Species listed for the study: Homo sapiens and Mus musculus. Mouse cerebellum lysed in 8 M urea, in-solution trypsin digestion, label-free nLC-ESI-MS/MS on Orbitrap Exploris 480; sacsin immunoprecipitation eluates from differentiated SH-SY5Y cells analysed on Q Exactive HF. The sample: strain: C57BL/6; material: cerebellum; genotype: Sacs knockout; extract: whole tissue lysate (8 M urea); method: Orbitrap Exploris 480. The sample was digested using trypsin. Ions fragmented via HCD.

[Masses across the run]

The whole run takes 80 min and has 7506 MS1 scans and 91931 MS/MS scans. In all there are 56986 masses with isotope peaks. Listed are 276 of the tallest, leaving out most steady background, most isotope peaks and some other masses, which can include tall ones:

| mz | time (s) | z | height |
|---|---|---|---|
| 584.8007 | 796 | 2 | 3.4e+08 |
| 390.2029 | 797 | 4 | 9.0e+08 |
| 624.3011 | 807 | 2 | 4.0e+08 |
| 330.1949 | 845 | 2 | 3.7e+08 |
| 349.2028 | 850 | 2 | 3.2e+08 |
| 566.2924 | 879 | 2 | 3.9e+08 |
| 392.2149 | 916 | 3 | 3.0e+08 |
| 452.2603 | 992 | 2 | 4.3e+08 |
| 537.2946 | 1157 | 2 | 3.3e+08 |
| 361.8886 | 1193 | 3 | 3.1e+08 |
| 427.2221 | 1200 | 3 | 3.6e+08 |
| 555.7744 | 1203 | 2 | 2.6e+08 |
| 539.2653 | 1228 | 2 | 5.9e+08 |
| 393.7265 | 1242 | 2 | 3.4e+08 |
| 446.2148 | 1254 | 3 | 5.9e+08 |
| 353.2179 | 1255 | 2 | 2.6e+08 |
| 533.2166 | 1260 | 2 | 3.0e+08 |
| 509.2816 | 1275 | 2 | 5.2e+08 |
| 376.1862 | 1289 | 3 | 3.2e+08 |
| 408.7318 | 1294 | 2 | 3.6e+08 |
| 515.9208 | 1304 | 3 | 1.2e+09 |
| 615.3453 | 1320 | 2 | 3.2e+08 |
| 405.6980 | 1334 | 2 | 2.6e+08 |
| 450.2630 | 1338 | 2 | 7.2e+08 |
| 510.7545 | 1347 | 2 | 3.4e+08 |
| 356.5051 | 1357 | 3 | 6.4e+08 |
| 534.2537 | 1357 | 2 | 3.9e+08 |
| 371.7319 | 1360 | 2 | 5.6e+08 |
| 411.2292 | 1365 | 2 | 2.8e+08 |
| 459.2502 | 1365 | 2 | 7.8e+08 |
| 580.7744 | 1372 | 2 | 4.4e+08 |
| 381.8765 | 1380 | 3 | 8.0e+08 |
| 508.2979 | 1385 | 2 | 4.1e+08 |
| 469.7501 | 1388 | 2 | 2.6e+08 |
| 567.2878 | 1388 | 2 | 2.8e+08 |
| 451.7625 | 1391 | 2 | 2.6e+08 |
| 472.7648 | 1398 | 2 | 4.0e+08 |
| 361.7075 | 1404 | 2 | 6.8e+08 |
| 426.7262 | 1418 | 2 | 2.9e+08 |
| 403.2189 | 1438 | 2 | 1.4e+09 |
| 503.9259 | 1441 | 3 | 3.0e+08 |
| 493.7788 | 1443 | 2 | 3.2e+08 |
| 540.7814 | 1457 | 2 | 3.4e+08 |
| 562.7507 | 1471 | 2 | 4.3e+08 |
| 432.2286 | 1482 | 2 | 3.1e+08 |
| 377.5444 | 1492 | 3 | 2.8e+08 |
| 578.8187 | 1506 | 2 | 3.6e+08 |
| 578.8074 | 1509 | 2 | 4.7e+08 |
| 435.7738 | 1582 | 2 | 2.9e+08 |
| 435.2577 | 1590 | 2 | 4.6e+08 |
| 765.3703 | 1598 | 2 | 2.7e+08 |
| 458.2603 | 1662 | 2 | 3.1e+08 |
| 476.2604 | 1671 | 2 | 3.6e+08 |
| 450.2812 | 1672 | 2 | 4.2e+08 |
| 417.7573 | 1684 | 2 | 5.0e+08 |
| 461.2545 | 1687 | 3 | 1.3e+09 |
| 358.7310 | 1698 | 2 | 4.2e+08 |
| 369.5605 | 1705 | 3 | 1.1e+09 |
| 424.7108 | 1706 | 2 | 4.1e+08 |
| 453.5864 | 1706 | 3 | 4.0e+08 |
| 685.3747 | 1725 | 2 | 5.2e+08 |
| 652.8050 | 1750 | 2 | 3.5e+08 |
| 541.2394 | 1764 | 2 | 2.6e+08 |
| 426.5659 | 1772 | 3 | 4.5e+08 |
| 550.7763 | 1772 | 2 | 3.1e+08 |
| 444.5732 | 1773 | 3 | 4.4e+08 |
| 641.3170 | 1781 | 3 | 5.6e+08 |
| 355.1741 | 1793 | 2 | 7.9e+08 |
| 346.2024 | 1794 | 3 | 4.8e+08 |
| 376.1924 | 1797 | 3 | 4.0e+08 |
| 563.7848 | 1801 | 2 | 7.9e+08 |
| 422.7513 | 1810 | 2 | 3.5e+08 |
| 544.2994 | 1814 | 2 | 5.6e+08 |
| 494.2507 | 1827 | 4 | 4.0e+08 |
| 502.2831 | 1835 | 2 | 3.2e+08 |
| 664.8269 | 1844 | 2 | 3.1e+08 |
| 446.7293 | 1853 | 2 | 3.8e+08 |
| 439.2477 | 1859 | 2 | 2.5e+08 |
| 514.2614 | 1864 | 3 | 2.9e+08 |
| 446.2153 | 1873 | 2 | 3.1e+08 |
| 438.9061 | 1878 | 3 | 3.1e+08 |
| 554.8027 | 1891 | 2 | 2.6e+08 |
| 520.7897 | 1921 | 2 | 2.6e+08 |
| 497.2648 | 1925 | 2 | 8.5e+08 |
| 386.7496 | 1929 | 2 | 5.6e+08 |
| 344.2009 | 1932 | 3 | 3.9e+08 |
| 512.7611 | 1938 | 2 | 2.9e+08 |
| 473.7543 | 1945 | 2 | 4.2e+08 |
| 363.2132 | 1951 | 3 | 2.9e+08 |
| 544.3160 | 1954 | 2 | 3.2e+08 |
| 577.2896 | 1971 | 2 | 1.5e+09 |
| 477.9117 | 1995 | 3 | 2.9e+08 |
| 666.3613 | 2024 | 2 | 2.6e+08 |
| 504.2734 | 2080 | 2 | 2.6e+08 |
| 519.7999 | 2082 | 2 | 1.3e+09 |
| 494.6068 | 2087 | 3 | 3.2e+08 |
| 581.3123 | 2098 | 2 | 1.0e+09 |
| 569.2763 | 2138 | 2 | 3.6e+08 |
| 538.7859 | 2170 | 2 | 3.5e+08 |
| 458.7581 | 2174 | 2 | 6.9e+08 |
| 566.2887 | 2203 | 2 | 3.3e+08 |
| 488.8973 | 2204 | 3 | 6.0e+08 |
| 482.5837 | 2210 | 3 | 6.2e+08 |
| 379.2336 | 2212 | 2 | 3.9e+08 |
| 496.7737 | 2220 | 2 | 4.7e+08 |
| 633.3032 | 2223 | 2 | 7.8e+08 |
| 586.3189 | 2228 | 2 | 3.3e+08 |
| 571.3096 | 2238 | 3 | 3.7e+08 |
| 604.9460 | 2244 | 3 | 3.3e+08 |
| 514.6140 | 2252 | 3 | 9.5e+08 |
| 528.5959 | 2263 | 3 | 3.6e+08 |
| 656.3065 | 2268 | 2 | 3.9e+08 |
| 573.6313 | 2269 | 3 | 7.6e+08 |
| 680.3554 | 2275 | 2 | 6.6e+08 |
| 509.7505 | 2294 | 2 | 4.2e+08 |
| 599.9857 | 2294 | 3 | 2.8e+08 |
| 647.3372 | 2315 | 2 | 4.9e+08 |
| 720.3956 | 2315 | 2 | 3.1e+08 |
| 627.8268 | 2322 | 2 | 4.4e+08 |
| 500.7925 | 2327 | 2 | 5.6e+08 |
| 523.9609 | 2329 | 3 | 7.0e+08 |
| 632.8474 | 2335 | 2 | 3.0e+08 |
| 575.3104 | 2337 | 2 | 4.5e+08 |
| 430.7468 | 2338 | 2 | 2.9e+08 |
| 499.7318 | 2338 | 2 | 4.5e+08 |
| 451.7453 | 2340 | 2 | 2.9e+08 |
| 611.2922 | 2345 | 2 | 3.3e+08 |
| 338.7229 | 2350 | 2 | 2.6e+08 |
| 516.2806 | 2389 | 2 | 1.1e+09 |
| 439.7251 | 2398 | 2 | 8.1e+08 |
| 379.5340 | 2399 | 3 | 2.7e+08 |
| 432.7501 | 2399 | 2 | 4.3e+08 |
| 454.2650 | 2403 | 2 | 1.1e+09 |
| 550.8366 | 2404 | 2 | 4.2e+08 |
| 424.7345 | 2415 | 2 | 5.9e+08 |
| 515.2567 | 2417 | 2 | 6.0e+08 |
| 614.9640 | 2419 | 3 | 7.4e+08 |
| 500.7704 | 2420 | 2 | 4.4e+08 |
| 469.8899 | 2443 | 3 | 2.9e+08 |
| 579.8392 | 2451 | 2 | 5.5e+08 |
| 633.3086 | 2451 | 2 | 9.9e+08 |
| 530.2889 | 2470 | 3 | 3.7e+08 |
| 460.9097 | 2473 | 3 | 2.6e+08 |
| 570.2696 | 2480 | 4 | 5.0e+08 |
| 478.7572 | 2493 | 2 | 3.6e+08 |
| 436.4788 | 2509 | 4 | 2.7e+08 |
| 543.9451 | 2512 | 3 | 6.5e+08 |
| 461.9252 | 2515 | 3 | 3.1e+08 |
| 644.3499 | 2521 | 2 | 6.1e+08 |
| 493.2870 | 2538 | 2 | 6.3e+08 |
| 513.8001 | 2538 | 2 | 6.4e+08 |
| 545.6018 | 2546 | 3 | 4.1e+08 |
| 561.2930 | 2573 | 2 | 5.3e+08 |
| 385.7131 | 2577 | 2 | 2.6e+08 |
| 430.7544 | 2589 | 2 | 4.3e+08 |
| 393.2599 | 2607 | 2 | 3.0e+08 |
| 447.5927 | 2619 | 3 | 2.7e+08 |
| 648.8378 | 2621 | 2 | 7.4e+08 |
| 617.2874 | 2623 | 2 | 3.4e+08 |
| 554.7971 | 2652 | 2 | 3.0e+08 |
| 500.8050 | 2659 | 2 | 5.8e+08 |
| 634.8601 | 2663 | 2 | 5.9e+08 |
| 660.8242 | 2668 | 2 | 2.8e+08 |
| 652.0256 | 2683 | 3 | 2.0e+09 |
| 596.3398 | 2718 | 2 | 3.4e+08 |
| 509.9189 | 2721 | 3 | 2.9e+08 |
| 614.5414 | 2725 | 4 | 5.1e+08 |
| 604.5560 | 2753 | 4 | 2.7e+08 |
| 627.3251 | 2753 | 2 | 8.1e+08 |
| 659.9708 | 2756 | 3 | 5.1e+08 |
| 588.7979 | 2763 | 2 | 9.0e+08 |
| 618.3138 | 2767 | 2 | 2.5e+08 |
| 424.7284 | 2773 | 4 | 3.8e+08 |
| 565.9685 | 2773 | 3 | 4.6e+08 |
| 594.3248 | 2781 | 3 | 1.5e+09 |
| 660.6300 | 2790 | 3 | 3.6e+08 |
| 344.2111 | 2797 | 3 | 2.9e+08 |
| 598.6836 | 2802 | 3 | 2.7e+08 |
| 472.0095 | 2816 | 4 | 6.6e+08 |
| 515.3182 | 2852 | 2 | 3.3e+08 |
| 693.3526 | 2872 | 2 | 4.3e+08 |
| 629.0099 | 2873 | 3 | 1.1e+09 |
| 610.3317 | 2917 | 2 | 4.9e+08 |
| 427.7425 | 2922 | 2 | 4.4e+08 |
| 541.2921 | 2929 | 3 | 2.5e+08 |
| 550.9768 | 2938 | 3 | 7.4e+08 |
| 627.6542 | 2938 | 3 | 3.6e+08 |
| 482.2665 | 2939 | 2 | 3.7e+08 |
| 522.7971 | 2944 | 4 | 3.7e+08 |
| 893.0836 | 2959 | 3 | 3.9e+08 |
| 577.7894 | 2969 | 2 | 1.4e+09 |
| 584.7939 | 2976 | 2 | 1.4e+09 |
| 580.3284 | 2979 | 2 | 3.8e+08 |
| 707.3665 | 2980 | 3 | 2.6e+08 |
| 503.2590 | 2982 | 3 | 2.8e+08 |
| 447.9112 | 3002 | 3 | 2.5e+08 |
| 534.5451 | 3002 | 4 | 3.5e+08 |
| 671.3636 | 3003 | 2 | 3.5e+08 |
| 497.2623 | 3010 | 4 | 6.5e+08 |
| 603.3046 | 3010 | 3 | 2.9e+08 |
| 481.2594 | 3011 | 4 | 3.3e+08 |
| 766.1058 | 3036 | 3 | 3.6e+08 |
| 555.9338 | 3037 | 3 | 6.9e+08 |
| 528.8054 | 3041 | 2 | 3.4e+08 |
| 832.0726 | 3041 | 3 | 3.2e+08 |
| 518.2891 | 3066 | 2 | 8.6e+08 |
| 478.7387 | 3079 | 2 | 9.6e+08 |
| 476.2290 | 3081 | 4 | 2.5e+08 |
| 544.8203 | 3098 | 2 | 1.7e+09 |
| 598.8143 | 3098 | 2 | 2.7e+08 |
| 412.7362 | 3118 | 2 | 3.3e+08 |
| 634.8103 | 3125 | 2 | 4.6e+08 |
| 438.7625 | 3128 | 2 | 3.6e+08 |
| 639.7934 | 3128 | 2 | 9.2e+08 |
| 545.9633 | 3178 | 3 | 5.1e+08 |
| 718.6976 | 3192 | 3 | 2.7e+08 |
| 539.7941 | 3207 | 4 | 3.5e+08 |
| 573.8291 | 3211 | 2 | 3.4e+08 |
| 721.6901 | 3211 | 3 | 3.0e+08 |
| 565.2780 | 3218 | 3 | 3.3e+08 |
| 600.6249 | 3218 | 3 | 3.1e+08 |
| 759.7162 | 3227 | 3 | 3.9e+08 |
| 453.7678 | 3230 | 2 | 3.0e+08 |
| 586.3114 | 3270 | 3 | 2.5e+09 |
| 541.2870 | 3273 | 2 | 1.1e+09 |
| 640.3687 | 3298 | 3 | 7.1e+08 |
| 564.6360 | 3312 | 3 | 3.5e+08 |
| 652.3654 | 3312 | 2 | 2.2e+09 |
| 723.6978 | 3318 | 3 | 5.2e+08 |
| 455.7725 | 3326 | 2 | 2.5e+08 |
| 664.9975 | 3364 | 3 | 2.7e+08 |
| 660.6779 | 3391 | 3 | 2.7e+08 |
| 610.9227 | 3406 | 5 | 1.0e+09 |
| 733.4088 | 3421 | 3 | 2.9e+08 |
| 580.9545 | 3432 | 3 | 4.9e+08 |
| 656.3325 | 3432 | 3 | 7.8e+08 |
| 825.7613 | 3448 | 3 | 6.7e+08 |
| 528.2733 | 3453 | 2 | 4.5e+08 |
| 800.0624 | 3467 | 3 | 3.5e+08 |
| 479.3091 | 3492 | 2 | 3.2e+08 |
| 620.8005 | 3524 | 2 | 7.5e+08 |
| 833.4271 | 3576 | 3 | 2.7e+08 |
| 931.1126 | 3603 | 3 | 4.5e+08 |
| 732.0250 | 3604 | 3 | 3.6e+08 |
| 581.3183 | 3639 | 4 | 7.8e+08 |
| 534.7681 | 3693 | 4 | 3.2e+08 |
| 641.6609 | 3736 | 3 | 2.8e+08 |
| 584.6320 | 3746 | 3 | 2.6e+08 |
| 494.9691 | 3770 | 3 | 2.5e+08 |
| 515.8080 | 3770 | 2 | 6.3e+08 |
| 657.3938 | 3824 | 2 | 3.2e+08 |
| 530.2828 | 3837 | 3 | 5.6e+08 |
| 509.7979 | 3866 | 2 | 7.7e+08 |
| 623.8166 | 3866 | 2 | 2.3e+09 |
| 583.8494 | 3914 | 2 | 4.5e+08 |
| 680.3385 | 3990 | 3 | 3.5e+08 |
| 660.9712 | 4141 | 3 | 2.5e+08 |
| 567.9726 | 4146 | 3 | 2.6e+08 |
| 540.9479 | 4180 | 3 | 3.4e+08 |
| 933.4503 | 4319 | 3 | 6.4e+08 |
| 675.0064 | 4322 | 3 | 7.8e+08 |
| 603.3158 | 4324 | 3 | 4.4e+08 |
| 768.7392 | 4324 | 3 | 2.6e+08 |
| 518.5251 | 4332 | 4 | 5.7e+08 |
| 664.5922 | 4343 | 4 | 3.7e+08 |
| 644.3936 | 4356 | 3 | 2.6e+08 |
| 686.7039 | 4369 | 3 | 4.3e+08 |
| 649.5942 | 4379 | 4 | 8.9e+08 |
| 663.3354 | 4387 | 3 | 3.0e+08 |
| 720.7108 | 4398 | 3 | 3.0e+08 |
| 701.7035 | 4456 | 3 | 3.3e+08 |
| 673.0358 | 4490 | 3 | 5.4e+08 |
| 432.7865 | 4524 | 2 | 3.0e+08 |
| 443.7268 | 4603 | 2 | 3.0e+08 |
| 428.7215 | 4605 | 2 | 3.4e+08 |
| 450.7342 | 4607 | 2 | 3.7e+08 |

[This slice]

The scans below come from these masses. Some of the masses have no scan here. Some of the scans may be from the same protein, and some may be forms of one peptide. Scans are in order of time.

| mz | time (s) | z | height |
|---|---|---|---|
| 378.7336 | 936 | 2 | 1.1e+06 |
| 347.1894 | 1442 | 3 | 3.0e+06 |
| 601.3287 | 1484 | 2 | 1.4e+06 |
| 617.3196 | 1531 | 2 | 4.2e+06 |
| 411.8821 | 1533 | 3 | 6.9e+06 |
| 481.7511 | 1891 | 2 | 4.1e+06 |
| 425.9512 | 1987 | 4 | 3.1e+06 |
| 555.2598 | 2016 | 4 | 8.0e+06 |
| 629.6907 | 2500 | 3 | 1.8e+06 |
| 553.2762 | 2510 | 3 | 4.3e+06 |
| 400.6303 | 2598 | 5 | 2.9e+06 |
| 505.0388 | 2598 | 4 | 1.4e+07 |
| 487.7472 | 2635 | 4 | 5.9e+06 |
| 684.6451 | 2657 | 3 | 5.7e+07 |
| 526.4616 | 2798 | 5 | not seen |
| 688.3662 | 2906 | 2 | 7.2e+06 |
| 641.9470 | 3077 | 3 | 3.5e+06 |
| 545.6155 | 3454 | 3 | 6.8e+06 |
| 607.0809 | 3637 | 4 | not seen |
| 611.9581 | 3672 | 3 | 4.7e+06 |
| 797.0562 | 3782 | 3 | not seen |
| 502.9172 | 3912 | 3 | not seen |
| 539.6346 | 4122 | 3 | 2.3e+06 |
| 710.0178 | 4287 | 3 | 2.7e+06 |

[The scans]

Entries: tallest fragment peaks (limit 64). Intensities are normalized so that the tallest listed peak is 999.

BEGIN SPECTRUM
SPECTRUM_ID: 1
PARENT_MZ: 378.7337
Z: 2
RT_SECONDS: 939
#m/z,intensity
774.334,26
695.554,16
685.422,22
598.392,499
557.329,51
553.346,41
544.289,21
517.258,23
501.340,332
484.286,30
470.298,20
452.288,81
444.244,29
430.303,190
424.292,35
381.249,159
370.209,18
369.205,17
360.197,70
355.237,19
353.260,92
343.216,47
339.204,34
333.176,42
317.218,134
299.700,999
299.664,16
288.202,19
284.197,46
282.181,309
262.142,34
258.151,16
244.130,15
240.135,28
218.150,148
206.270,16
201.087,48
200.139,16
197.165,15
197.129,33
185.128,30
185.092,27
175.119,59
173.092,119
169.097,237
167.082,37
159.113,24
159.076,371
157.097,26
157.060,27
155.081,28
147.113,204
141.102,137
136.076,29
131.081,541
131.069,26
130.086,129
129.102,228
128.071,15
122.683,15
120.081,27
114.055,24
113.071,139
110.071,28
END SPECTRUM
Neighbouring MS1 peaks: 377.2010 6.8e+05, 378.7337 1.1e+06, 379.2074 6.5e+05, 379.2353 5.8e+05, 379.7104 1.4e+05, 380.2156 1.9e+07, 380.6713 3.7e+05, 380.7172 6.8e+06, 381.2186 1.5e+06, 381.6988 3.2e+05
Possible peptides:
- ASPALVAK	confident
Interpreted peaks: y1 (147.11); y2 (218.15); y3 (317.22); y4 (430.30); y5 (501.34); y6 (598.39); y6^2+ (299.70); y7 (685.42); y7^2+ (343.22); b2 (159.08); y1-H2O (129.10); y1-NH3 (130.09); y2-H2O (200.14); a2 (131.08); PA-CO internal (141.10); SP-CO internal (157.10); SP-H2O internal (167.08); PA internal (169.10); SP internal (185.09); AL internal (185.13); PAL internal (282.18); ALV internal (284.20); PALV internal (381.25); PALVA internal (452.29)

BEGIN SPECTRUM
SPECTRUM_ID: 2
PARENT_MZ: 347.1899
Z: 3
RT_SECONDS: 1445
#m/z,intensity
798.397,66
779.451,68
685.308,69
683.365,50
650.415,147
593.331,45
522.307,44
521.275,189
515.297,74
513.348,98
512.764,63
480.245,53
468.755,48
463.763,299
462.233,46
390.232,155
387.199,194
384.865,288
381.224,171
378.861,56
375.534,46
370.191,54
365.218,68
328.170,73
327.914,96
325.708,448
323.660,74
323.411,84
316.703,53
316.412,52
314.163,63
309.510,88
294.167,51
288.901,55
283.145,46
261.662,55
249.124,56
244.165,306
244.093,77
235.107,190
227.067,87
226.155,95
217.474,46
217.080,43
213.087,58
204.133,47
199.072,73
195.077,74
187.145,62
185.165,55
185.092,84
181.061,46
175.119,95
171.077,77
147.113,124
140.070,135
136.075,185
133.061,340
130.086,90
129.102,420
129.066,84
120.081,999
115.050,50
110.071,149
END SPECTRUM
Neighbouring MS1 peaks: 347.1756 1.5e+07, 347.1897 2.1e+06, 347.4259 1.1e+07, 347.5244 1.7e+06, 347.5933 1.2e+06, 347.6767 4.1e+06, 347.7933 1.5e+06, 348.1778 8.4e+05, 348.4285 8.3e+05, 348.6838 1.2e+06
Possible peptides:
- FYTLKPDR	fairly confident
Interpreted peaks: y1 (175.12); y3 (387.20); y4 (515.30); y6^2+ (365.22); a2 (283.15); immonium F (120.08); immonium Y (136.08)

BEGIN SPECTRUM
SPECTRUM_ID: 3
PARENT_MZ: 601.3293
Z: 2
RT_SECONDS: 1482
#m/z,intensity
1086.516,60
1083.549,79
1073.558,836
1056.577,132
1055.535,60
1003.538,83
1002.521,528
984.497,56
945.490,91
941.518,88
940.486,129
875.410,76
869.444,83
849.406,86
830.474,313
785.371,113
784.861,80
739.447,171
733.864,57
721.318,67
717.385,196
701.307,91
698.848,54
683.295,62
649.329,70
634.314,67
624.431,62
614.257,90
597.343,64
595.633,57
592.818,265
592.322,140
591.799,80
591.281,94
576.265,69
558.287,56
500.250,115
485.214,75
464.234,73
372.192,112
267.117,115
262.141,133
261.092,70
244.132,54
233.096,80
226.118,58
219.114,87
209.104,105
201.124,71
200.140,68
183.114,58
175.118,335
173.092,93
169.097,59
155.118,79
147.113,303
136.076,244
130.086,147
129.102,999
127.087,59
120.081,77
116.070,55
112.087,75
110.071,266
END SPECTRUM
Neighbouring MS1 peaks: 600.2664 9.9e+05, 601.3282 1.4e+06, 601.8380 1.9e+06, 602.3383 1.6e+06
Possible peptides:
- KAGDLSNELVR	confident
Interpreted peaks: y1 (175.12); y6 (717.39); y7 (830.47); y8 (945.49); y9 (1002.52); y10 (1073.56); b2 (200.14); b4 (372.19); y9-H2O (984.50); y10-H2O (1055.54); b2-NH3 (183.11); prec-H2O^2+ (592.32); prec-NH3^2+ (592.82); immonium R-NH3 (112.09)

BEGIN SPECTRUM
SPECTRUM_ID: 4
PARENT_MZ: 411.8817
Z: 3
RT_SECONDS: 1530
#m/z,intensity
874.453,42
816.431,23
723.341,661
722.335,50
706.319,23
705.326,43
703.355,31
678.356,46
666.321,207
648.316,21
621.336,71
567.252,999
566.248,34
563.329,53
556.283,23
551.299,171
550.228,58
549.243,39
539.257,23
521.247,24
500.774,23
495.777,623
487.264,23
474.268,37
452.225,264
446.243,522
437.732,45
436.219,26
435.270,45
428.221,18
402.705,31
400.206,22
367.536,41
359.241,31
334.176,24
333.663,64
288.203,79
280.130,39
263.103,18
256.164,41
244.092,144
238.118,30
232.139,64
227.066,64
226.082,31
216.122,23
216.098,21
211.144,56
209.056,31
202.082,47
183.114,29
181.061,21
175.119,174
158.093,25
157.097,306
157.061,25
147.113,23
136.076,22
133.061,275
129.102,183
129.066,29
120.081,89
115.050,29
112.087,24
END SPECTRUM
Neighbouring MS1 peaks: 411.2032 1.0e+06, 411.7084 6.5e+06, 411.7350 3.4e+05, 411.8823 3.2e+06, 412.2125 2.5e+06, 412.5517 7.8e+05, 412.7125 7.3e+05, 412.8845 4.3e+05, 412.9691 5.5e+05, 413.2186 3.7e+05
Possible peptides:
- DQVGRDQFLR	confident
Interpreted peaks: y1 (175.12); y2 (288.20); y3 (435.27); y4 (563.33); y5 (678.36); y7^2+ (446.24); y8^2+ (495.78); b2 (244.09); b5 (556.28); y1-NH3 (158.09); y7-NH3 (874.45); y7-NH3^2+ (437.73); y8-NH3^2+ (487.26); b2-H2O (226.08); b2-NH3 (227.07); b5-NH3 (539.26); a2 (216.10); immonium R-NH3 (112.09); immonium F (120.08)

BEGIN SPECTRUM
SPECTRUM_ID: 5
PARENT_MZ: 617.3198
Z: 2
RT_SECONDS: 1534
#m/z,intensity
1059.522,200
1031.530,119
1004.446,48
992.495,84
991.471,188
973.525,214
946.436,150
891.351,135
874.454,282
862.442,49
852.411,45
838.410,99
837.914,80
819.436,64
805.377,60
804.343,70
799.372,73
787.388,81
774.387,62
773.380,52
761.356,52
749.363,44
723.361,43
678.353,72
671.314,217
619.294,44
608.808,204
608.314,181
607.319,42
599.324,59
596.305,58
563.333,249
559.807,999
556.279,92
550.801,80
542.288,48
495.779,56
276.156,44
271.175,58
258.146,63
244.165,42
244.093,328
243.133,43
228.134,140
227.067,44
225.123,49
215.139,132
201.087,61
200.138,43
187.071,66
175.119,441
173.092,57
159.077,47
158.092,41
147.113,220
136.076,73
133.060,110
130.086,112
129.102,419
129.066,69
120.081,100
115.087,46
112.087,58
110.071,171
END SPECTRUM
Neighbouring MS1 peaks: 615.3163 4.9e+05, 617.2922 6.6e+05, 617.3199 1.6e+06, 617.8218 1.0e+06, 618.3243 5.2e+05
The same neutral mass as scan 4, at another charge and at about the same time. Recurring here: scan 4's b2, b5, y1, y4, y5 and y8^2+.
Possible peptides:
- DQVGRDQFLR	confident
Interpreted peaks: y1 (175.12); y4 (563.33); y5 (678.35); y8^2+ (495.78); y9^2+ (559.81); b2 (244.09); b5 (556.28); b6 (671.31); b7 (799.37); b8 (946.44); b9 (1059.52); y1-NH3 (158.09); y2-NH3 (271.18); y7-NH3 (874.45); y8-NH3 (973.53); y9-H2O^2+ (550.80); b2-NH3 (227.07); a9 (1031.53); prec-H2O^2+ (608.31); prec-NH3^2+ (608.81); QV-CO internal (200.14); QV internal (228.13); immonium R-NH3 (112.09); immonium F (120.08)

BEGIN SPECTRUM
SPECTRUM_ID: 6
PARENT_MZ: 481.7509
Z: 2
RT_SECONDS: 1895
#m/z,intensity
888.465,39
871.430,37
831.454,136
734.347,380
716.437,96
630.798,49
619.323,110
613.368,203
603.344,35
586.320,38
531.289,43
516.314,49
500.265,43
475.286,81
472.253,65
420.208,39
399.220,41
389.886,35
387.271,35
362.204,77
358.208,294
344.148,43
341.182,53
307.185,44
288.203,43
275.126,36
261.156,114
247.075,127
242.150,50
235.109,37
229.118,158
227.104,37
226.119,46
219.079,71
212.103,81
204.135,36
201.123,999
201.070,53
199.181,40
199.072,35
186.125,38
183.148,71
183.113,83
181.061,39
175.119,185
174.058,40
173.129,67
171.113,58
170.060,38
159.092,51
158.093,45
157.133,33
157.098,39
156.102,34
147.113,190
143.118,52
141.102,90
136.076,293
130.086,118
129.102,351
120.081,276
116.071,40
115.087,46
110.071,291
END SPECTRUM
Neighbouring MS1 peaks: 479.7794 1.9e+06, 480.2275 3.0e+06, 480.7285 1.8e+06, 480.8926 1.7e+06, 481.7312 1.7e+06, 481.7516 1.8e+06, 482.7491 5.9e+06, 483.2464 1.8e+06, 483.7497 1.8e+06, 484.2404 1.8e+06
Possible peptides:
- MDLQLTNK	confident
Interpreted peaks: y1 (147.11); y2 (261.16); y3 (362.20); y4 (475.29); y5 (603.34); y6 (716.44); y7 (831.45); b2 (247.08); y1-H2O (129.10); y1-NH3 (130.09); y5-NH3 (586.32); a2 (219.08)

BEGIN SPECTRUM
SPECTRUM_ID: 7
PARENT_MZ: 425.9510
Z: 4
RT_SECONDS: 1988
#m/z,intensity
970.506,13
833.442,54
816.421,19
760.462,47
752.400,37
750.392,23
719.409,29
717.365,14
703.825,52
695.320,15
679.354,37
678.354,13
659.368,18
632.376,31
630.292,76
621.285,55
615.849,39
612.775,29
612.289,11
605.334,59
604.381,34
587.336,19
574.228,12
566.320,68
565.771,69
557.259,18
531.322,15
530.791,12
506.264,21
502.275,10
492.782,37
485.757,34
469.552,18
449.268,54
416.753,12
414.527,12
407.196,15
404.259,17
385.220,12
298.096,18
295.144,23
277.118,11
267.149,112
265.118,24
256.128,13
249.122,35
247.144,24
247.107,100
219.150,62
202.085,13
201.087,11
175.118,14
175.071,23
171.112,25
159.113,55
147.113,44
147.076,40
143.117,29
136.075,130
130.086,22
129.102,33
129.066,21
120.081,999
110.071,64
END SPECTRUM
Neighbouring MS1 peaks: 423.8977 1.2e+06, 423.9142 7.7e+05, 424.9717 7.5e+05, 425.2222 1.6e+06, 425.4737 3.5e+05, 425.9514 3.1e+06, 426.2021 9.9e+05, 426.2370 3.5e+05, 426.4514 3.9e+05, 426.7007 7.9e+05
Possible peptides:
- FFFEC[Carbamidomethyl]HNSTDRIK	confident
Interpreted peaks: y1 (147.11); y4 (531.32); y5 (632.38); y6 (719.41); y7 (833.44); y8 (970.51); y8^2+ (485.76); y9^2+ (565.77); y10^2+ (630.29); y11^2+ (703.83); y11^3+ (469.55); b2 (295.14); y1-H2O (129.10); y1-NH3 (130.09); y7-NH3 (816.42); y9-NH3^2+ (557.26); y10-H2O^2+ (621.29); y11-NH3^2+ (695.32); a2 (267.15); FE-CO internal (249.12); FE internal (277.12); C[Carbamidomethyl]H internal (298.10); DRI internal (385.22); immonium H (110.07); immonium F (120.08)

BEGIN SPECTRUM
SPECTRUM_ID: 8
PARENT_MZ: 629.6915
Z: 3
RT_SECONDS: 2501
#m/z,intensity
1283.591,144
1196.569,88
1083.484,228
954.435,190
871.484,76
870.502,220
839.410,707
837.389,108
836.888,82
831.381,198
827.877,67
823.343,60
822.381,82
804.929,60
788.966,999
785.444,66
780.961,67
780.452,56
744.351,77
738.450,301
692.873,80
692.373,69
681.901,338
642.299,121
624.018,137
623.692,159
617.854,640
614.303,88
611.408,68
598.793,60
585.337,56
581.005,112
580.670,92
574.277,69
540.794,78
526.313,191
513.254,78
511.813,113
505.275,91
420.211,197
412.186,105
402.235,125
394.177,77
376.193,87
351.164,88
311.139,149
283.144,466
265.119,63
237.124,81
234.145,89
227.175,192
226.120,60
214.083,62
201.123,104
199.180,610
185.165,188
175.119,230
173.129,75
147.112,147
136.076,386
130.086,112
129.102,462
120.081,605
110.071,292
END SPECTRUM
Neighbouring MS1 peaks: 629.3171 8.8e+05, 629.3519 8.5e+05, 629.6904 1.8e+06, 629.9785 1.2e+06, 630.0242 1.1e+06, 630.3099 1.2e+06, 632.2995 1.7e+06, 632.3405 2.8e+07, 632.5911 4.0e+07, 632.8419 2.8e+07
Possible peptides:
- FYTLKPDRNIHLTLR	confident
Interpreted peaks: y1 (175.12); y8^2+ (511.81); y10^2+ (617.85); y11^2+ (681.90); y12^2+ (738.45); y13^2+ (788.97); y13^3+ (526.31); y14^2+ (870.50); y14^3+ (580.67); b2 (311.14); b3 (412.19); y13-NH3^2+ (780.45); b3-H2O (394.18); a2 (283.14); prec-H2O^3+ (623.69); prec-NH3^3+ (624.02); YT-CO internal (237.12); YT internal (265.12); immonium H (110.07); immonium F (120.08); immonium Y (136.08); y14^3+ 13C (581.01)

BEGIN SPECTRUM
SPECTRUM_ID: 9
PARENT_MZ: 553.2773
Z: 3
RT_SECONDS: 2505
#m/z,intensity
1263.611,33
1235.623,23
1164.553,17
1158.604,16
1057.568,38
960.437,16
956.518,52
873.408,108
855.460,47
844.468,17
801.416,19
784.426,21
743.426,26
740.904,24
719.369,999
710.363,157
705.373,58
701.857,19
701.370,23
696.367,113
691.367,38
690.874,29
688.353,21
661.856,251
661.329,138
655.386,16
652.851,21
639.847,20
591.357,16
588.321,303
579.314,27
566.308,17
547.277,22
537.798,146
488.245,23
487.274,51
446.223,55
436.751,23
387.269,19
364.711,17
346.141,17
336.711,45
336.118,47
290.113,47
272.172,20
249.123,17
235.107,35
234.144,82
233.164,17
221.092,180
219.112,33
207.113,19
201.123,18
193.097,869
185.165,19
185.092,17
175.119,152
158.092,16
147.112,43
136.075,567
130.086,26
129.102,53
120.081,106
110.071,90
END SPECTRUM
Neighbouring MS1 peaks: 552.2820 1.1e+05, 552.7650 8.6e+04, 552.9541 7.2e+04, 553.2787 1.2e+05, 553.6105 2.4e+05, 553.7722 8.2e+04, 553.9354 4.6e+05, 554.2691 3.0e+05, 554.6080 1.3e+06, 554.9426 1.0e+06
Possible peptides:
- GYN[Deamidated]FTTTAEREIVR	fairly confident
Interpreted peaks: y1 (175.12); y3 (387.27); y5^2+ (336.71); y7^2+ (436.75); y8^2+ (487.27); y9^2+ (537.80); y10^2+ (588.32); y11^2+ (661.86); y12^2+ (719.37); b2 (221.09); b3 (336.12); y1-NH3 (158.09); y5-NH3 (655.39); y6-NH3 (784.43); y7-NH3 (855.46); y8-NH3 (956.52); y9-NH3 (1057.57); y10-NH3 (1158.60); y10-H2O^2+ (579.31); y11-H2O^2+ (652.85); y12-H2O^2+ (710.36); a2 (193.10); prec-H2O^3+ (547.28); FT internal (249.12); immonium F (120.08); immonium Y (136.08)

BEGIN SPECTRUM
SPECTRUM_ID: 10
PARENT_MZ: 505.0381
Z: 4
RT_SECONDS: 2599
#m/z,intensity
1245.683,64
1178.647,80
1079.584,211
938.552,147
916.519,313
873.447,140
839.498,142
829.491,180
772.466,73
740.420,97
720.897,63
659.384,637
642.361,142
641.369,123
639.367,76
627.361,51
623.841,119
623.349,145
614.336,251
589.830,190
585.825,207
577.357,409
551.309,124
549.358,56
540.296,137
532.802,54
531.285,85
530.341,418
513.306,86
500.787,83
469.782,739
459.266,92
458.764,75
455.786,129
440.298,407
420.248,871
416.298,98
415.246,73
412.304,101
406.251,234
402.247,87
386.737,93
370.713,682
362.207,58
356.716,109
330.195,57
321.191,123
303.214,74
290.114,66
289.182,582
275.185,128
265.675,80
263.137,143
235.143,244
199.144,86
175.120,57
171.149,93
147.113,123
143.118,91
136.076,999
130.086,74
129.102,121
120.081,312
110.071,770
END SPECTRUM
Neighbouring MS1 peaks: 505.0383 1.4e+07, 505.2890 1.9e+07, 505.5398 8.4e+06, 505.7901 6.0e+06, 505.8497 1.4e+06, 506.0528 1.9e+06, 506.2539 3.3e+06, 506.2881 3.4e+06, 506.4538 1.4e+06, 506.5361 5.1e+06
Possible peptides:
- RLGLHYVVYSGLENIRK	confident
Interpreted peaks: y1 (147.11); y2 (303.21); y3 (416.30); y4 (530.34); y4^2+ (265.68); y5 (659.38); y5^2+ (330.20); y6 (772.47); y6^2+ (386.74); y7 (829.49); y7^2+ (415.25); y8 (916.52); y8^2+ (458.76); y9 (1079.58); y9^2+ (540.30); y10 (1178.65); y10^2+ (589.83); y11^2+ (639.37); y12^2+ (720.90); b4 (440.30); b5 (577.36); b5^2+ (289.18); b6 (740.42); b6^2+ (370.71); b7^2+ (420.25); b8 (938.55); b8^2+ (469.78); b9^2+ (551.31); b11 (1245.68); y1-H2O (129.10); y1-NH3 (130.09); y5-H2O (641.37); y5-NH3 (642.36); y5-H2O^2+ (321.19); y9-H2O^2+ (531.29); b10-H2O^2+ (585.83); b11-H2O^2+ (614.34); a4 (412.30); a5 (549.36); prec-NH3^4+ (500.79); VV-CO internal (171.15); VV internal (199.14); YV-CO internal (235.14); YV internal (263.14); YVV internal (362.21); immonium H (110.07); immonium Y (136.08)

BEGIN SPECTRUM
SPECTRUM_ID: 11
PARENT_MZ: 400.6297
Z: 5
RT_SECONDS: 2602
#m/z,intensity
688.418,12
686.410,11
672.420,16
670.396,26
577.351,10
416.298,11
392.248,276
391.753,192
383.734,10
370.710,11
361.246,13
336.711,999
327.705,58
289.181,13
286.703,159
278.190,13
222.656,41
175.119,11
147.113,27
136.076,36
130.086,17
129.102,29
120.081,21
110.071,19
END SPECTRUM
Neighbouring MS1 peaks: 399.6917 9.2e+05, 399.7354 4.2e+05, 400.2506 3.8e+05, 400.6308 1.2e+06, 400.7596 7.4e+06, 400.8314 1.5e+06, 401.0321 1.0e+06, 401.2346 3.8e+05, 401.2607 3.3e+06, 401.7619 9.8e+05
Possible peptides: not identified

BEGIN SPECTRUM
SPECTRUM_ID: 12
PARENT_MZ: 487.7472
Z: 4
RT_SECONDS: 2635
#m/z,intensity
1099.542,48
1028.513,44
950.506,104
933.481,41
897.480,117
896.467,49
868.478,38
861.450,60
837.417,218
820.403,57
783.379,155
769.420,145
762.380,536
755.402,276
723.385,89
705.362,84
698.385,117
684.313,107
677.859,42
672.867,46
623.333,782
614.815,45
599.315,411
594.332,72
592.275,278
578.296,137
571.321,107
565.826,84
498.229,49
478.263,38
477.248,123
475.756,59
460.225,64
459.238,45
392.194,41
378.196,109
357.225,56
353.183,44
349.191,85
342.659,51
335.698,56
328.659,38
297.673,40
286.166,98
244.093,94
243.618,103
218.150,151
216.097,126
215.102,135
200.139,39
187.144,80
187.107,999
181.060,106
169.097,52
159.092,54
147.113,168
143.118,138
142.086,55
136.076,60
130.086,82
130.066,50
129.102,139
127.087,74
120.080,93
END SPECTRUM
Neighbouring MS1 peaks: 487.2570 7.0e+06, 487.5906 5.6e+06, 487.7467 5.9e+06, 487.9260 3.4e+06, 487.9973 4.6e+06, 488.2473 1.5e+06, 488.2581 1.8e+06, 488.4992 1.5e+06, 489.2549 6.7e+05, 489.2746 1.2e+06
Possible peptides:
- SQPERDWVLNEFRSGK	fairly confident
Interpreted peaks: y1 (147.11); y5 (594.33); y5^2+ (297.67); y6 (723.39); y7 (837.42); y8 (950.51); y8^2+ (475.76); y14^3+ (578.30); b2 (216.10); y1-H2O (129.10); y1-NH3 (130.09); y2-NH3 (187.11); y6-H2O (705.36); y6-H2O^2+ (353.18); y7-NH3 (820.40); y8-NH3 (933.48); PERD internal (498.23); PERDW internal (684.31); PERDWV internal (783.38); immonium F (120.08); immonium W (159.09)
Apparently also in the isolation window: DVDRIVGLDQMAK (3+), giving b2 (215.10); y2 (218.15); y3 (349.19); y4 (477.25); y5 (592.28); b5 (599.32); b6 (698.39); b7 (755.40); y7 (762.38); y8 (861.45)

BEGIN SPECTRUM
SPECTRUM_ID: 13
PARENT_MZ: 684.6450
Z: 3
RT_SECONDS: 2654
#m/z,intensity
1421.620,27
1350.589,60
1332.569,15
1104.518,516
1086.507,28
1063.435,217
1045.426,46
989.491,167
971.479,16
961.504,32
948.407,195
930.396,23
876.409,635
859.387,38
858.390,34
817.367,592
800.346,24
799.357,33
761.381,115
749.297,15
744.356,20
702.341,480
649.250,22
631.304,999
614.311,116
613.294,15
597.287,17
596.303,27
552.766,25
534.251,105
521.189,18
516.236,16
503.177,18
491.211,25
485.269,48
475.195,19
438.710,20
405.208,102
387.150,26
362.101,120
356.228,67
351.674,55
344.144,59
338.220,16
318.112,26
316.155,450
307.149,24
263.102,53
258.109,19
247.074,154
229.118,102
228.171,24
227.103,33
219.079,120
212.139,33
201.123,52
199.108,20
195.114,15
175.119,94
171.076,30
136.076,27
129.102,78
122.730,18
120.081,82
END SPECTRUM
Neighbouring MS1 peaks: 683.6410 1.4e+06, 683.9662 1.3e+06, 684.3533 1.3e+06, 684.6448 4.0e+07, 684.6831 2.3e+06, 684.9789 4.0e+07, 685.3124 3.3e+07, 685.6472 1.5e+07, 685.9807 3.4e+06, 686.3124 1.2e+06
Possible peptides:
- KVQEEFDIDMDAPETER	confident
Interpreted peaks: y1 (175.12); y3 (405.21); y4 (534.25); y5 (631.30); y5^2+ (316.16); y6 (702.34); y6^2+ (351.67); y7 (817.37); y8 (948.41); y9 (1063.44); b2 (228.17); b3 (356.23); b4 (485.27); b5 (614.31); b6 (761.38); b7 (876.41); b7^2+ (438.71); b8 (989.49); b9 (1104.52); b9^2+ (552.77); b11 (1350.59); b12 (1421.62); y4-H2O (516.24); y5-H2O (613.29); y5-H2O^2+ (307.15); y7-H2O (799.36); y7-NH3 (800.35); y8-H2O (930.40); y9-H2O (1045.43); b3-H2O (338.22); b5-H2O (596.30); b5-NH3 (597.29); b6-NH3 (744.36); b7-H2O (858.39); b7-NH3 (859.39); b8-H2O (971.48); b9-H2O (1086.51); b11-H2O (1332.57); PE-CO internal (199.11); DI-CO internal (201.12); DM-CO internal (219.08); PE internal (227.10); DI internal (229.12); DM internal (247.07); QE internal (258.11); FD internal (263.10); MDA internal (318.11); DID internal (344.14); DMD internal (362.10); QEE internal (387.15); FDID internal (491.21); EEFD internal (521.19); immonium F (120.08)

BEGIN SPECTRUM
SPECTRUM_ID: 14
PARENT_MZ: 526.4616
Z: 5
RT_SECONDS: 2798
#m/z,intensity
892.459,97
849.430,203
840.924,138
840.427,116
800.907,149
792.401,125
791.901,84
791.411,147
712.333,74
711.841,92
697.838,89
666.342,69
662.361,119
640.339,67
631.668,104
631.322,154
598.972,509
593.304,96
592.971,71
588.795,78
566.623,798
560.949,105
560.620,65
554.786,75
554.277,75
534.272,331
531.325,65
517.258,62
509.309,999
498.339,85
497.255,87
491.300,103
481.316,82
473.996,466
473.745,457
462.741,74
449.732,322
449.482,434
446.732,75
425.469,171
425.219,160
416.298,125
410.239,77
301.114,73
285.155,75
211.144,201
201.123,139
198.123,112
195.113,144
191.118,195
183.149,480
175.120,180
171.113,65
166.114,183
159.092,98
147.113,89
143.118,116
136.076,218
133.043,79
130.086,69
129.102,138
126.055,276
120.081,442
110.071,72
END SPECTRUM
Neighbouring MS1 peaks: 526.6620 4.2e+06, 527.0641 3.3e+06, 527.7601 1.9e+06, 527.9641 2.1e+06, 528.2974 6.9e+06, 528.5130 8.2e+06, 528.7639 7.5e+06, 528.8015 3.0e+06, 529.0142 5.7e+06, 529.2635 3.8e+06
Possible peptides:
- AFWDVHRPVPGC[Carbamidomethyl]VNTTEMDIRK	confident
Interpreted peaks: y1 (147.11); y3 (416.30); y4 (531.33); y5 (662.36); y6 (791.41); y7 (892.46); y7^2+ (446.73); y8^2+ (497.26); y9^2+ (554.28); y12^2+ (712.33); b9^2+ (554.79); b12^2+ (711.84); y1-H2O (129.10); y1-NH3 (130.09); a2 (191.12); immonium H (110.07); immonium F (120.08); immonium C(cam) (133.04); immonium W (159.09)

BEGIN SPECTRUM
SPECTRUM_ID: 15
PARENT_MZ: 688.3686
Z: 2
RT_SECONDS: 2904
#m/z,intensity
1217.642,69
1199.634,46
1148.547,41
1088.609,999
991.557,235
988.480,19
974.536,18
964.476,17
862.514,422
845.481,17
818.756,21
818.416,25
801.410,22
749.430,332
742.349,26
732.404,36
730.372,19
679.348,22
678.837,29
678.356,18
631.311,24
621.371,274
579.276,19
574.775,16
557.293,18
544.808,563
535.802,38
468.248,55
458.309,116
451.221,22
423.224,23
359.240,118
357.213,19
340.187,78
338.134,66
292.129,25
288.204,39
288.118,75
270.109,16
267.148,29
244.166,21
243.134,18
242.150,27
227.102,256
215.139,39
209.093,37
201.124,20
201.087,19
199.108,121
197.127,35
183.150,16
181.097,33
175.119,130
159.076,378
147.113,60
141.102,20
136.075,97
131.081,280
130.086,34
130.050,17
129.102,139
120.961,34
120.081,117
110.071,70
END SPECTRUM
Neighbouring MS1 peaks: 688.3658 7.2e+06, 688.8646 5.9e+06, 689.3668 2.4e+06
Possible peptides:
- SAEPELQYVALR	fairly confident
Interpreted peaks: y1 (175.12); y2 (288.20); y3 (359.24); y4 (458.31); y5 (621.37); y6 (749.43); y7 (862.51); y8 (991.56); y9 (1088.61); y9^2+ (544.81); y10 (1217.64); b2 (159.08); b3 (288.12); y6-NH3 (732.40); y7-NH3 (845.48); y8-NH3 (974.54); y9-H2O^2+ (535.80); y10-H2O (1199.63); b3-H2O (270.11); a2 (131.08); EP-CO internal (199.11); AE internal (201.09); EP-H2O internal (209.09); EL-CO internal (215.14); EP internal (227.10); LQ internal (242.15); EL internal (243.13); QY internal (292.13); PEL internal (340.19); PELQ internal (468.25); PELQY internal (631.31); PELQYV internal (730.37); immonium Y (136.08)

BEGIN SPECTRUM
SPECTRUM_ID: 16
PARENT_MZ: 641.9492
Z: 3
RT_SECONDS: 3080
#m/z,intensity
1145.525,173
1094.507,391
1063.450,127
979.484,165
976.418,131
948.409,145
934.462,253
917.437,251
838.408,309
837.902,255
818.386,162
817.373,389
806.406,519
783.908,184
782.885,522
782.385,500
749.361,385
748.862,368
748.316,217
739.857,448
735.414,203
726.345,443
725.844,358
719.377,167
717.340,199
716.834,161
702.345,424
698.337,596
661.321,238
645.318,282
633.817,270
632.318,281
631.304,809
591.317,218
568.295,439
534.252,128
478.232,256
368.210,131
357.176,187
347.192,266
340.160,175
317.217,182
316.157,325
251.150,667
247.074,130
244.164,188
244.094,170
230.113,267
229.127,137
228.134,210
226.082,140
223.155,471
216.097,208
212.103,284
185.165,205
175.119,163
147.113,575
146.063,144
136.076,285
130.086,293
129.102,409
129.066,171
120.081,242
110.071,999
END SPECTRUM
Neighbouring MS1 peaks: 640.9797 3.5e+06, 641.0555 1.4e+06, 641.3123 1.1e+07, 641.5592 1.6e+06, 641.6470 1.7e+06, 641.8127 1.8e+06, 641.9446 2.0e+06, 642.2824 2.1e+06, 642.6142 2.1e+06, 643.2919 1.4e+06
Against scan 13, this peptide measures about 128.09 Da lighter. Shared peaks include that scan's y1, y4, y5, y5^2+, y6, y7 and y8. Shifted by that mass: that scan's b3 to 228.13 (b2 here), b4 to 357.18 (b3 here), b7 to 748.32 (b6 here), b9 to 976.42 (b8 here).
Possible peptides:
- VQEEFDIDMDAPETER	confident
Interpreted peaks: y1 (175.12); y4 (534.25); y5 (631.30); y5^2+ (316.16); y6 (702.35); y7 (817.37); y8 (948.41); b2 (228.13); b3 (357.18); b6 (748.32); b8 (976.42); immonium F (120.08)
Apparently also in the isolation window: HLAAENRLTEMETMQSQLMAEK (4+), giving y1 (147.11); b2 (251.15); y3 (347.19); y4 (478.23); y5 (591.32); y6 (719.38); y7 (806.41); y8 (934.46)

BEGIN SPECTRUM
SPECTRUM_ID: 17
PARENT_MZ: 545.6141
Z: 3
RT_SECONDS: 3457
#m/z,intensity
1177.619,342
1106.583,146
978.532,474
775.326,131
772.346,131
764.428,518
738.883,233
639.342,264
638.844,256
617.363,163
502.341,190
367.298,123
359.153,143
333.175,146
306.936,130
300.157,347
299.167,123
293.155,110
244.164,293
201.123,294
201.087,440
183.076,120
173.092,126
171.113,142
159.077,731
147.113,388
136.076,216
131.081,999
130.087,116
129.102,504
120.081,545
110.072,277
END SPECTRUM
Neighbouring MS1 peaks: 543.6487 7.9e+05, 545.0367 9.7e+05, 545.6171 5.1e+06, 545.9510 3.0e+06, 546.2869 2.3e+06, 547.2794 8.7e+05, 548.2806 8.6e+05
Possible peptides:
- SAAEVAQDVFDAVGKK	fairly confident
Interpreted peaks: y1 (147.11); y5 (502.34); y6 (617.36); y7 (764.43); y9 (978.53); y10 (1106.58); y11 (1177.62); y12^2+ (638.84); y14^2+ (738.88); b2 (159.08); b4 (359.15); b8 (772.35); y1-H2O (129.10); y1-NH3 (130.09); a2 (131.08); VA internal (171.11); AE-CO internal (173.09); AE-H2O internal (183.08); AE internal (201.09); AEV internal (300.16); immonium F (120.08); y12^2+ 13C (639.34)

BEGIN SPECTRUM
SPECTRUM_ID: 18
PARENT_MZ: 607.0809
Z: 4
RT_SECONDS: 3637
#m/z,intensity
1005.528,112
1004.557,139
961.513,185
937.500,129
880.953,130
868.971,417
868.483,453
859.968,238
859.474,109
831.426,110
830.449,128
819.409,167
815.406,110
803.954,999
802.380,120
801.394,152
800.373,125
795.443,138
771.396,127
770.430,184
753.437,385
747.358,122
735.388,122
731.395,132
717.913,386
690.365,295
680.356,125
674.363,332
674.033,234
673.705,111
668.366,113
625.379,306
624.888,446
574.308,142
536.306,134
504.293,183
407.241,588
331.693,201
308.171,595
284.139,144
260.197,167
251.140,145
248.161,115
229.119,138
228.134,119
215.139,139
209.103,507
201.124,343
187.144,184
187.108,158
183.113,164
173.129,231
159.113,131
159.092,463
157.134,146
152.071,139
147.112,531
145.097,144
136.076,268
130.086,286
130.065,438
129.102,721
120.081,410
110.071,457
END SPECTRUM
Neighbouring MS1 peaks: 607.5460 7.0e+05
Possible peptides:
- AHVVPWETAADVRQHLQQVLK	confident
Interpreted peaks: y1 (147.11); y2 (260.20); y10^2+ (624.89); y12^2+ (717.91); y13^2+ (753.44); y14^2+ (803.95); y14^3+ (536.31); y15^2+ (868.48); y16^2+ (961.51); y17^3+ (673.71); b2 (209.10); b3 (308.17); b4 (407.24); b5 (504.29); b6 (690.37); b7 (819.41); y1-H2O (129.10); y1-NH3 (130.09); y14-NH3^2+ (795.44); y15-H2O^2+ (859.47); y15-NH3^2+ (859.97); b7-H2O (801.39); QV internal (228.13); PW internal (284.14); immonium H (110.07); immonium W (159.09)

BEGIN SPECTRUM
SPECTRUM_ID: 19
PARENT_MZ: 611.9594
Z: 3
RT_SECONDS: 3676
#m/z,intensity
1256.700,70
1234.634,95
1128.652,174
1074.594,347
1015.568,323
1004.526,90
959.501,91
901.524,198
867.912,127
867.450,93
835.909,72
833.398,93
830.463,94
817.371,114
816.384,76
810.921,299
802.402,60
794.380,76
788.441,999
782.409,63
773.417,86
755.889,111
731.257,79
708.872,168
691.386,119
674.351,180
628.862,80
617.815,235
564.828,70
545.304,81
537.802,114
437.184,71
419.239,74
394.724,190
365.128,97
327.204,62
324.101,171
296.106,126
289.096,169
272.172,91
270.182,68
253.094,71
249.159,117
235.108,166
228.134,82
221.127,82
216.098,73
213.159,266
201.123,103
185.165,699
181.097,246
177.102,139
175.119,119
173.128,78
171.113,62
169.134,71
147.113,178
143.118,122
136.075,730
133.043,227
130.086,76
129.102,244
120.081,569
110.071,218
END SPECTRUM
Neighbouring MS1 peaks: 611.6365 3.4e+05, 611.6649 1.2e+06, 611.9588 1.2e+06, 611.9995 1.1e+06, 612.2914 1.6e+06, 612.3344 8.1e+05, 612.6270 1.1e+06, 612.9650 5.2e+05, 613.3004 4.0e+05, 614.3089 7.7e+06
Possible peptides:
- YC[Carbamidomethyl]YIC[Carbamidomethyl]PDIVREFAK	fairly confident
Interpreted peaks: y1 (147.11); y9 (1074.59); y9^2+ (537.80); y10 (1234.63); y10^2+ (617.82); y11^2+ (674.35); y12^2+ (755.89); y13^2+ (835.91); b2 (324.10); y1-H2O (129.10); y1-NH3 (130.09); y2-NH3 (201.12); a2 (296.11); C[Carbamidomethyl]YI internal (437.18); immonium F (120.08); immonium C(cam) (133.04); immonium Y (136.08)
Apparently also in the isolation window: VLGFC[Carbamidomethyl]QLNLPSGKFPR (3+), giving y1 (175.12); b2 (213.16); b3 (270.18); y2 (272.17); y3 (419.24); y6 (691.39); y7 (788.44); y8 (901.52); y9 (1015.57); y10 (1128.65)

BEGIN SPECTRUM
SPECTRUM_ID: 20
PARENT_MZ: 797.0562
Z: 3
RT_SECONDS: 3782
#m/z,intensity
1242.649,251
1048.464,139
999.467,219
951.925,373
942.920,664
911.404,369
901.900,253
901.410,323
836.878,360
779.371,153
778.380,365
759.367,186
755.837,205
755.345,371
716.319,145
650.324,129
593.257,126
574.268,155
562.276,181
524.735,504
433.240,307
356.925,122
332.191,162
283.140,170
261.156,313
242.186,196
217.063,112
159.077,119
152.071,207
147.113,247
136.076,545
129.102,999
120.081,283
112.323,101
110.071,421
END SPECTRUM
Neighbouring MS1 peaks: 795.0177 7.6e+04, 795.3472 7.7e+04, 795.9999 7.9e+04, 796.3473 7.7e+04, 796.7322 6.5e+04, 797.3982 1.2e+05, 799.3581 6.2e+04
Possible peptides:
- C[Carbamidomethyl]RAPEVSQ[Ammonia-loss]HVYQAYETILKN	doubtful
Interpreted peaks: y2 (261.16); y10 (1242.65); b8 (911.40); b9 (1048.46); b9^2+ (524.74); b10^2+ (574.27); b13^2+ (755.35); b14^2+ (836.88); b15^2+ (901.41); b16^2+ (951.93); b16-H2O^2+ (942.92); b17-H2O^2+ (999.47); LK internal (242.19); immonium H (110.07); immonium Y (136.08)

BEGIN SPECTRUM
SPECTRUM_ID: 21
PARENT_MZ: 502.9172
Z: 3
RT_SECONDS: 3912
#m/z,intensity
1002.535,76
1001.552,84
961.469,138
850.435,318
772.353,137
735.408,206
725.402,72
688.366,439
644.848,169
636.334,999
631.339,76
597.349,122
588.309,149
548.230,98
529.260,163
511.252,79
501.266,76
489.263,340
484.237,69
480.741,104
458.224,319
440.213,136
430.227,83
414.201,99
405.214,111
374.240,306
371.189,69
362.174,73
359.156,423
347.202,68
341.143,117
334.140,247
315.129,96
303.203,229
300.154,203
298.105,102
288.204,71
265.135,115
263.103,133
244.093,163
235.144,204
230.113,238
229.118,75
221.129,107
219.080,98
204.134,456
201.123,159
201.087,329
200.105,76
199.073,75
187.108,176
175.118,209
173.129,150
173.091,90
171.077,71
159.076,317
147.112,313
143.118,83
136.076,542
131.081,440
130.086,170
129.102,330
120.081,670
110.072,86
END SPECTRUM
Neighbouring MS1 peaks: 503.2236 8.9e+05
Relative to scan 17, this peptide measures about 128.09 Da lighter. Recurring here: scan 17's b2, b4, b8 and y1. Shifted by that mass: scan 17's y5 to 374.24 (y4 here), y6 to 489.26 (y5 here), y7 to 636.33 (y6 here), y9 to 850.44 (y8 here).
Possible peptides:
- SAAEVAQDVFDAVGK	confident
Interpreted peaks: y1 (147.11); y2 (204.13); y3 (303.20); y4 (374.24); y5 (489.26); y6 (636.33); y7 (735.41); y8 (850.44); b2 (159.08); b3 (230.11); b4 (359.16); b5 (458.22); b6 (529.26); b8 (772.35); y1-H2O (129.10); y1-NH3 (130.09); y2-NH3 (187.11); y9-NH3 (961.47); y9-H2O^2+ (480.74); b4-H2O (341.14); b5-H2O (440.21); b6-H2O (511.25); a2 (131.08); a5 (430.23); a6 (501.27); AE-CO internal (173.09); AQ internal (200.11); AE internal (201.09); EV-CO internal (201.12); EV internal (229.12); QD internal (244.09); FD internal (263.10); AEV internal (300.15); AQD internal (315.13); FDA internal (334.14); AAEV internal (371.19); VAQD internal (414.20); immonium F (120.08)

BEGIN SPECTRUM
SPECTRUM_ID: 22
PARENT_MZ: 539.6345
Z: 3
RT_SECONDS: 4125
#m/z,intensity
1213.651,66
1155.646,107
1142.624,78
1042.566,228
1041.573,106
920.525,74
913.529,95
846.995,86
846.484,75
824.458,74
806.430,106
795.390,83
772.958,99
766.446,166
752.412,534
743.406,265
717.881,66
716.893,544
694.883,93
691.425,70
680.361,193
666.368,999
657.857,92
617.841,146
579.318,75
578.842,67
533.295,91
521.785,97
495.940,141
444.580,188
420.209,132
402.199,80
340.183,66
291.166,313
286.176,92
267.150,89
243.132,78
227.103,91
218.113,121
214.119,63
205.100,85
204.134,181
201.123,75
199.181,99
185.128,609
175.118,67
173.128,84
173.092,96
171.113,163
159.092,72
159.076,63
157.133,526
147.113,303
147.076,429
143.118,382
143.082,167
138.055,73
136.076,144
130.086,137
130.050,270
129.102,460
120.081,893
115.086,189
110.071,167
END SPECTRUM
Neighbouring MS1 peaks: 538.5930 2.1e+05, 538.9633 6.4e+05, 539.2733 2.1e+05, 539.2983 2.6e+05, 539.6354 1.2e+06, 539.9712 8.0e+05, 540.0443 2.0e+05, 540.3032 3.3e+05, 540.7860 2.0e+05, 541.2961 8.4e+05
Possible peptides:
- IATPGRLIDFLESGK	fairly confident
Interpreted peaks: y1 (147.11); y2 (204.13); y3 (291.17); y4 (420.21); y5 (533.30); y5^2+ (267.15); y6 (680.36); y7 (795.39); y11^2+ (617.84); y12^2+ (666.37); y12^3+ (444.58); y13^2+ (716.89); y14^2+ (752.41); b2 (185.13); b3 (286.18); y1-H2O (129.10); y1-NH3 (130.09); y4-H2O (402.20); y12-NH3^2+ (657.86); y14-H2O^2+ (743.41); b7-H2O (691.43); b9-NH3 (920.53); a2 (157.13); AT internal (173.09); LE internal (243.13); immonium F (120.08)

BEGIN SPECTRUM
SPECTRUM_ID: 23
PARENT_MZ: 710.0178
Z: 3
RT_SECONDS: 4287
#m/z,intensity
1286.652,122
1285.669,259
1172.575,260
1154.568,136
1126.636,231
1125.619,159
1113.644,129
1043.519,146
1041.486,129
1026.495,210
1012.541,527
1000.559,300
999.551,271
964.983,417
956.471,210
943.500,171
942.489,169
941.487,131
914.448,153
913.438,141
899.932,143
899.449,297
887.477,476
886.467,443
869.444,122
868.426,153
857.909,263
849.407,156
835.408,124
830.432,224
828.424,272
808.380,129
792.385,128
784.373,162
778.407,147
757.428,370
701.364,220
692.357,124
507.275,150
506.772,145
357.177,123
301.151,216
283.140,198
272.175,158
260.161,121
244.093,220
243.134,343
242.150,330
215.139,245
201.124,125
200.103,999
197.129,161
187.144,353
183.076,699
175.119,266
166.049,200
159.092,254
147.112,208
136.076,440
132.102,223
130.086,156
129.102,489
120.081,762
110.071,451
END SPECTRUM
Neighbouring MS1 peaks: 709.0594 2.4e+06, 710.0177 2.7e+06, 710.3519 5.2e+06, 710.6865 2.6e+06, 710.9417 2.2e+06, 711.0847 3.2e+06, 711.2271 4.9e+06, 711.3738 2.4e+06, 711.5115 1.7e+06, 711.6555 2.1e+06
Possible peptides:
- AQTLDQWLEQHKGDFAQL	confident
Interpreted peaks: y1 (132.10); y2 (260.16); y7 (778.41); y9 (1043.52); y10 (1172.58); y11 (1285.67); y14^2+ (857.91); y15^2+ (914.45); y16^2+ (964.98); b2 (200.10); b3 (301.15); b8 (956.47); b15^2+ (899.45); y2-H2O (242.15); y2-NH3 (243.13); y9-NH3 (1026.50); y10-H2O (1154.57); y14-NH3^2+ (849.41); b2-NH3 (183.08); b3-H2O (283.14); TL-CO internal (187.14); TL-H2O internal (197.13); TL internal (215.14); DQ internal (244.09); LDQ internal (357.18); immonium H (110.07); immonium F (120.08); immonium W (159.09)

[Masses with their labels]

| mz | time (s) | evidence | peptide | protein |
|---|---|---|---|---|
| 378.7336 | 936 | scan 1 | ASPALVAK | Stam |
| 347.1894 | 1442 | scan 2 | FYTLKPDR | Nmral1 |
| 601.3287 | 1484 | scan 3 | KAGDLSNELVR | Tns3 |
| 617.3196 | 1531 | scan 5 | DQVGRDQFLR | Rgs6 |
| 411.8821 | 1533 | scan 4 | DQVGRDQFLR | Rgs6 |
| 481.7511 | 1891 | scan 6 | MDLQLTNK | Ap1b1 |
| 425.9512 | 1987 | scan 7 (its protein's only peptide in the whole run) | FFFEC[Carbamidomethyl]HNSTDRIK | Unc13c (rests on one peptide) |
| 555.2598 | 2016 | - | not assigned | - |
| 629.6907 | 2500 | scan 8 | FYTLKPDRNIHLTLR | Nmral1 |
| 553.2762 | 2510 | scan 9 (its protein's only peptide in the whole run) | GYN[Deamidated]FTTTAEREIVR | Actbl2 (rests on one peptide) |
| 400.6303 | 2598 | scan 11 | not assigned | - |
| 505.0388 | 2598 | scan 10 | RLGLHYVVYSGLENIRK | Nmral1 |
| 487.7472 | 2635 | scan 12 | SQPERDWVLNEFRSGK | Ddx17 |
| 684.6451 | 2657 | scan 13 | KVQEEFDIDMDAPETER | Pcp4 |
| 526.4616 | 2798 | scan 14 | AFWDVHRPVPGC[Carbamidomethyl]VNTTEMDIRK | Rgs6 |
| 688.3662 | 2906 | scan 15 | SAEPELQYVALR | Ap1b1 |
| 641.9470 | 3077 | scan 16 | VQEEFDIDMDAPETER | Pcp4 |
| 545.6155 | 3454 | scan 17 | SAAEVAQDVFDAVGKK | Dhrs7b |
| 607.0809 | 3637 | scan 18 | AHVVPWETAADVRQHLQQVLK | Phospho1 |
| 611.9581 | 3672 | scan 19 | YC[Carbamidomethyl]YIC[Carbamidomethyl]PDIVREFAK | Actr3b |
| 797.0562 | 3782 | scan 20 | C[Carbamidomethyl]RAPEVSQ[Ammonia-loss]HVYQAYETILKN (only a guess) | Ap1b1, if the peptide is right |
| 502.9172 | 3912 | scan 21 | SAAEVAQDVFDAVGK | Dhrs7b |
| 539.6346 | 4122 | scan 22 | IATPGRLIDFLESGK | Ddx17 |
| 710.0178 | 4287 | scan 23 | AQTLDQWLEQHKGDFAQL | Nmral1 |

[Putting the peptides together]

- Scans 2, 8, 10 and 23: 4 peptides of NmrA-like family domain-containing protein 1 (Nmral1, Q8K2T1). These scans cover residues 113-129, 273-287 and 292-309 of its 309 residues.
- Scans 4, 5 and 14: 2 peptides of Regulator of G-protein signaling 6 (Rgs6, Q9Z2H2). These scans cover residues 198-219 and 343-352 of its 472 residues.
- Scans 6 and 15: 2 peptides of AP-1 complex subunit beta-1 (Ap1b1, O35643). These scans cover residues 293-304 and 744-751 of its 943 residues. Scan 20 may belong here too.
- Scans 12 and 22: 2 peptides of Probable ATP-dependent RNA helicase DDX17 (Ddx17, Q501J6). These scans cover residues 220-234 and 374-389 of its 650 residues.
- Scans 13 and 16: 2 peptides of Calmodulin regulator protein PCP4 (Pcp4, P63054). These scans cover residues 25-41 of its 62 residues.
- Scans 17 and 21: 2 peptides of Dehydrogenase/reductase SDR family member 7B (Dhrs7b, Q99J47). These scans cover residues 266-281 of its 323 residues.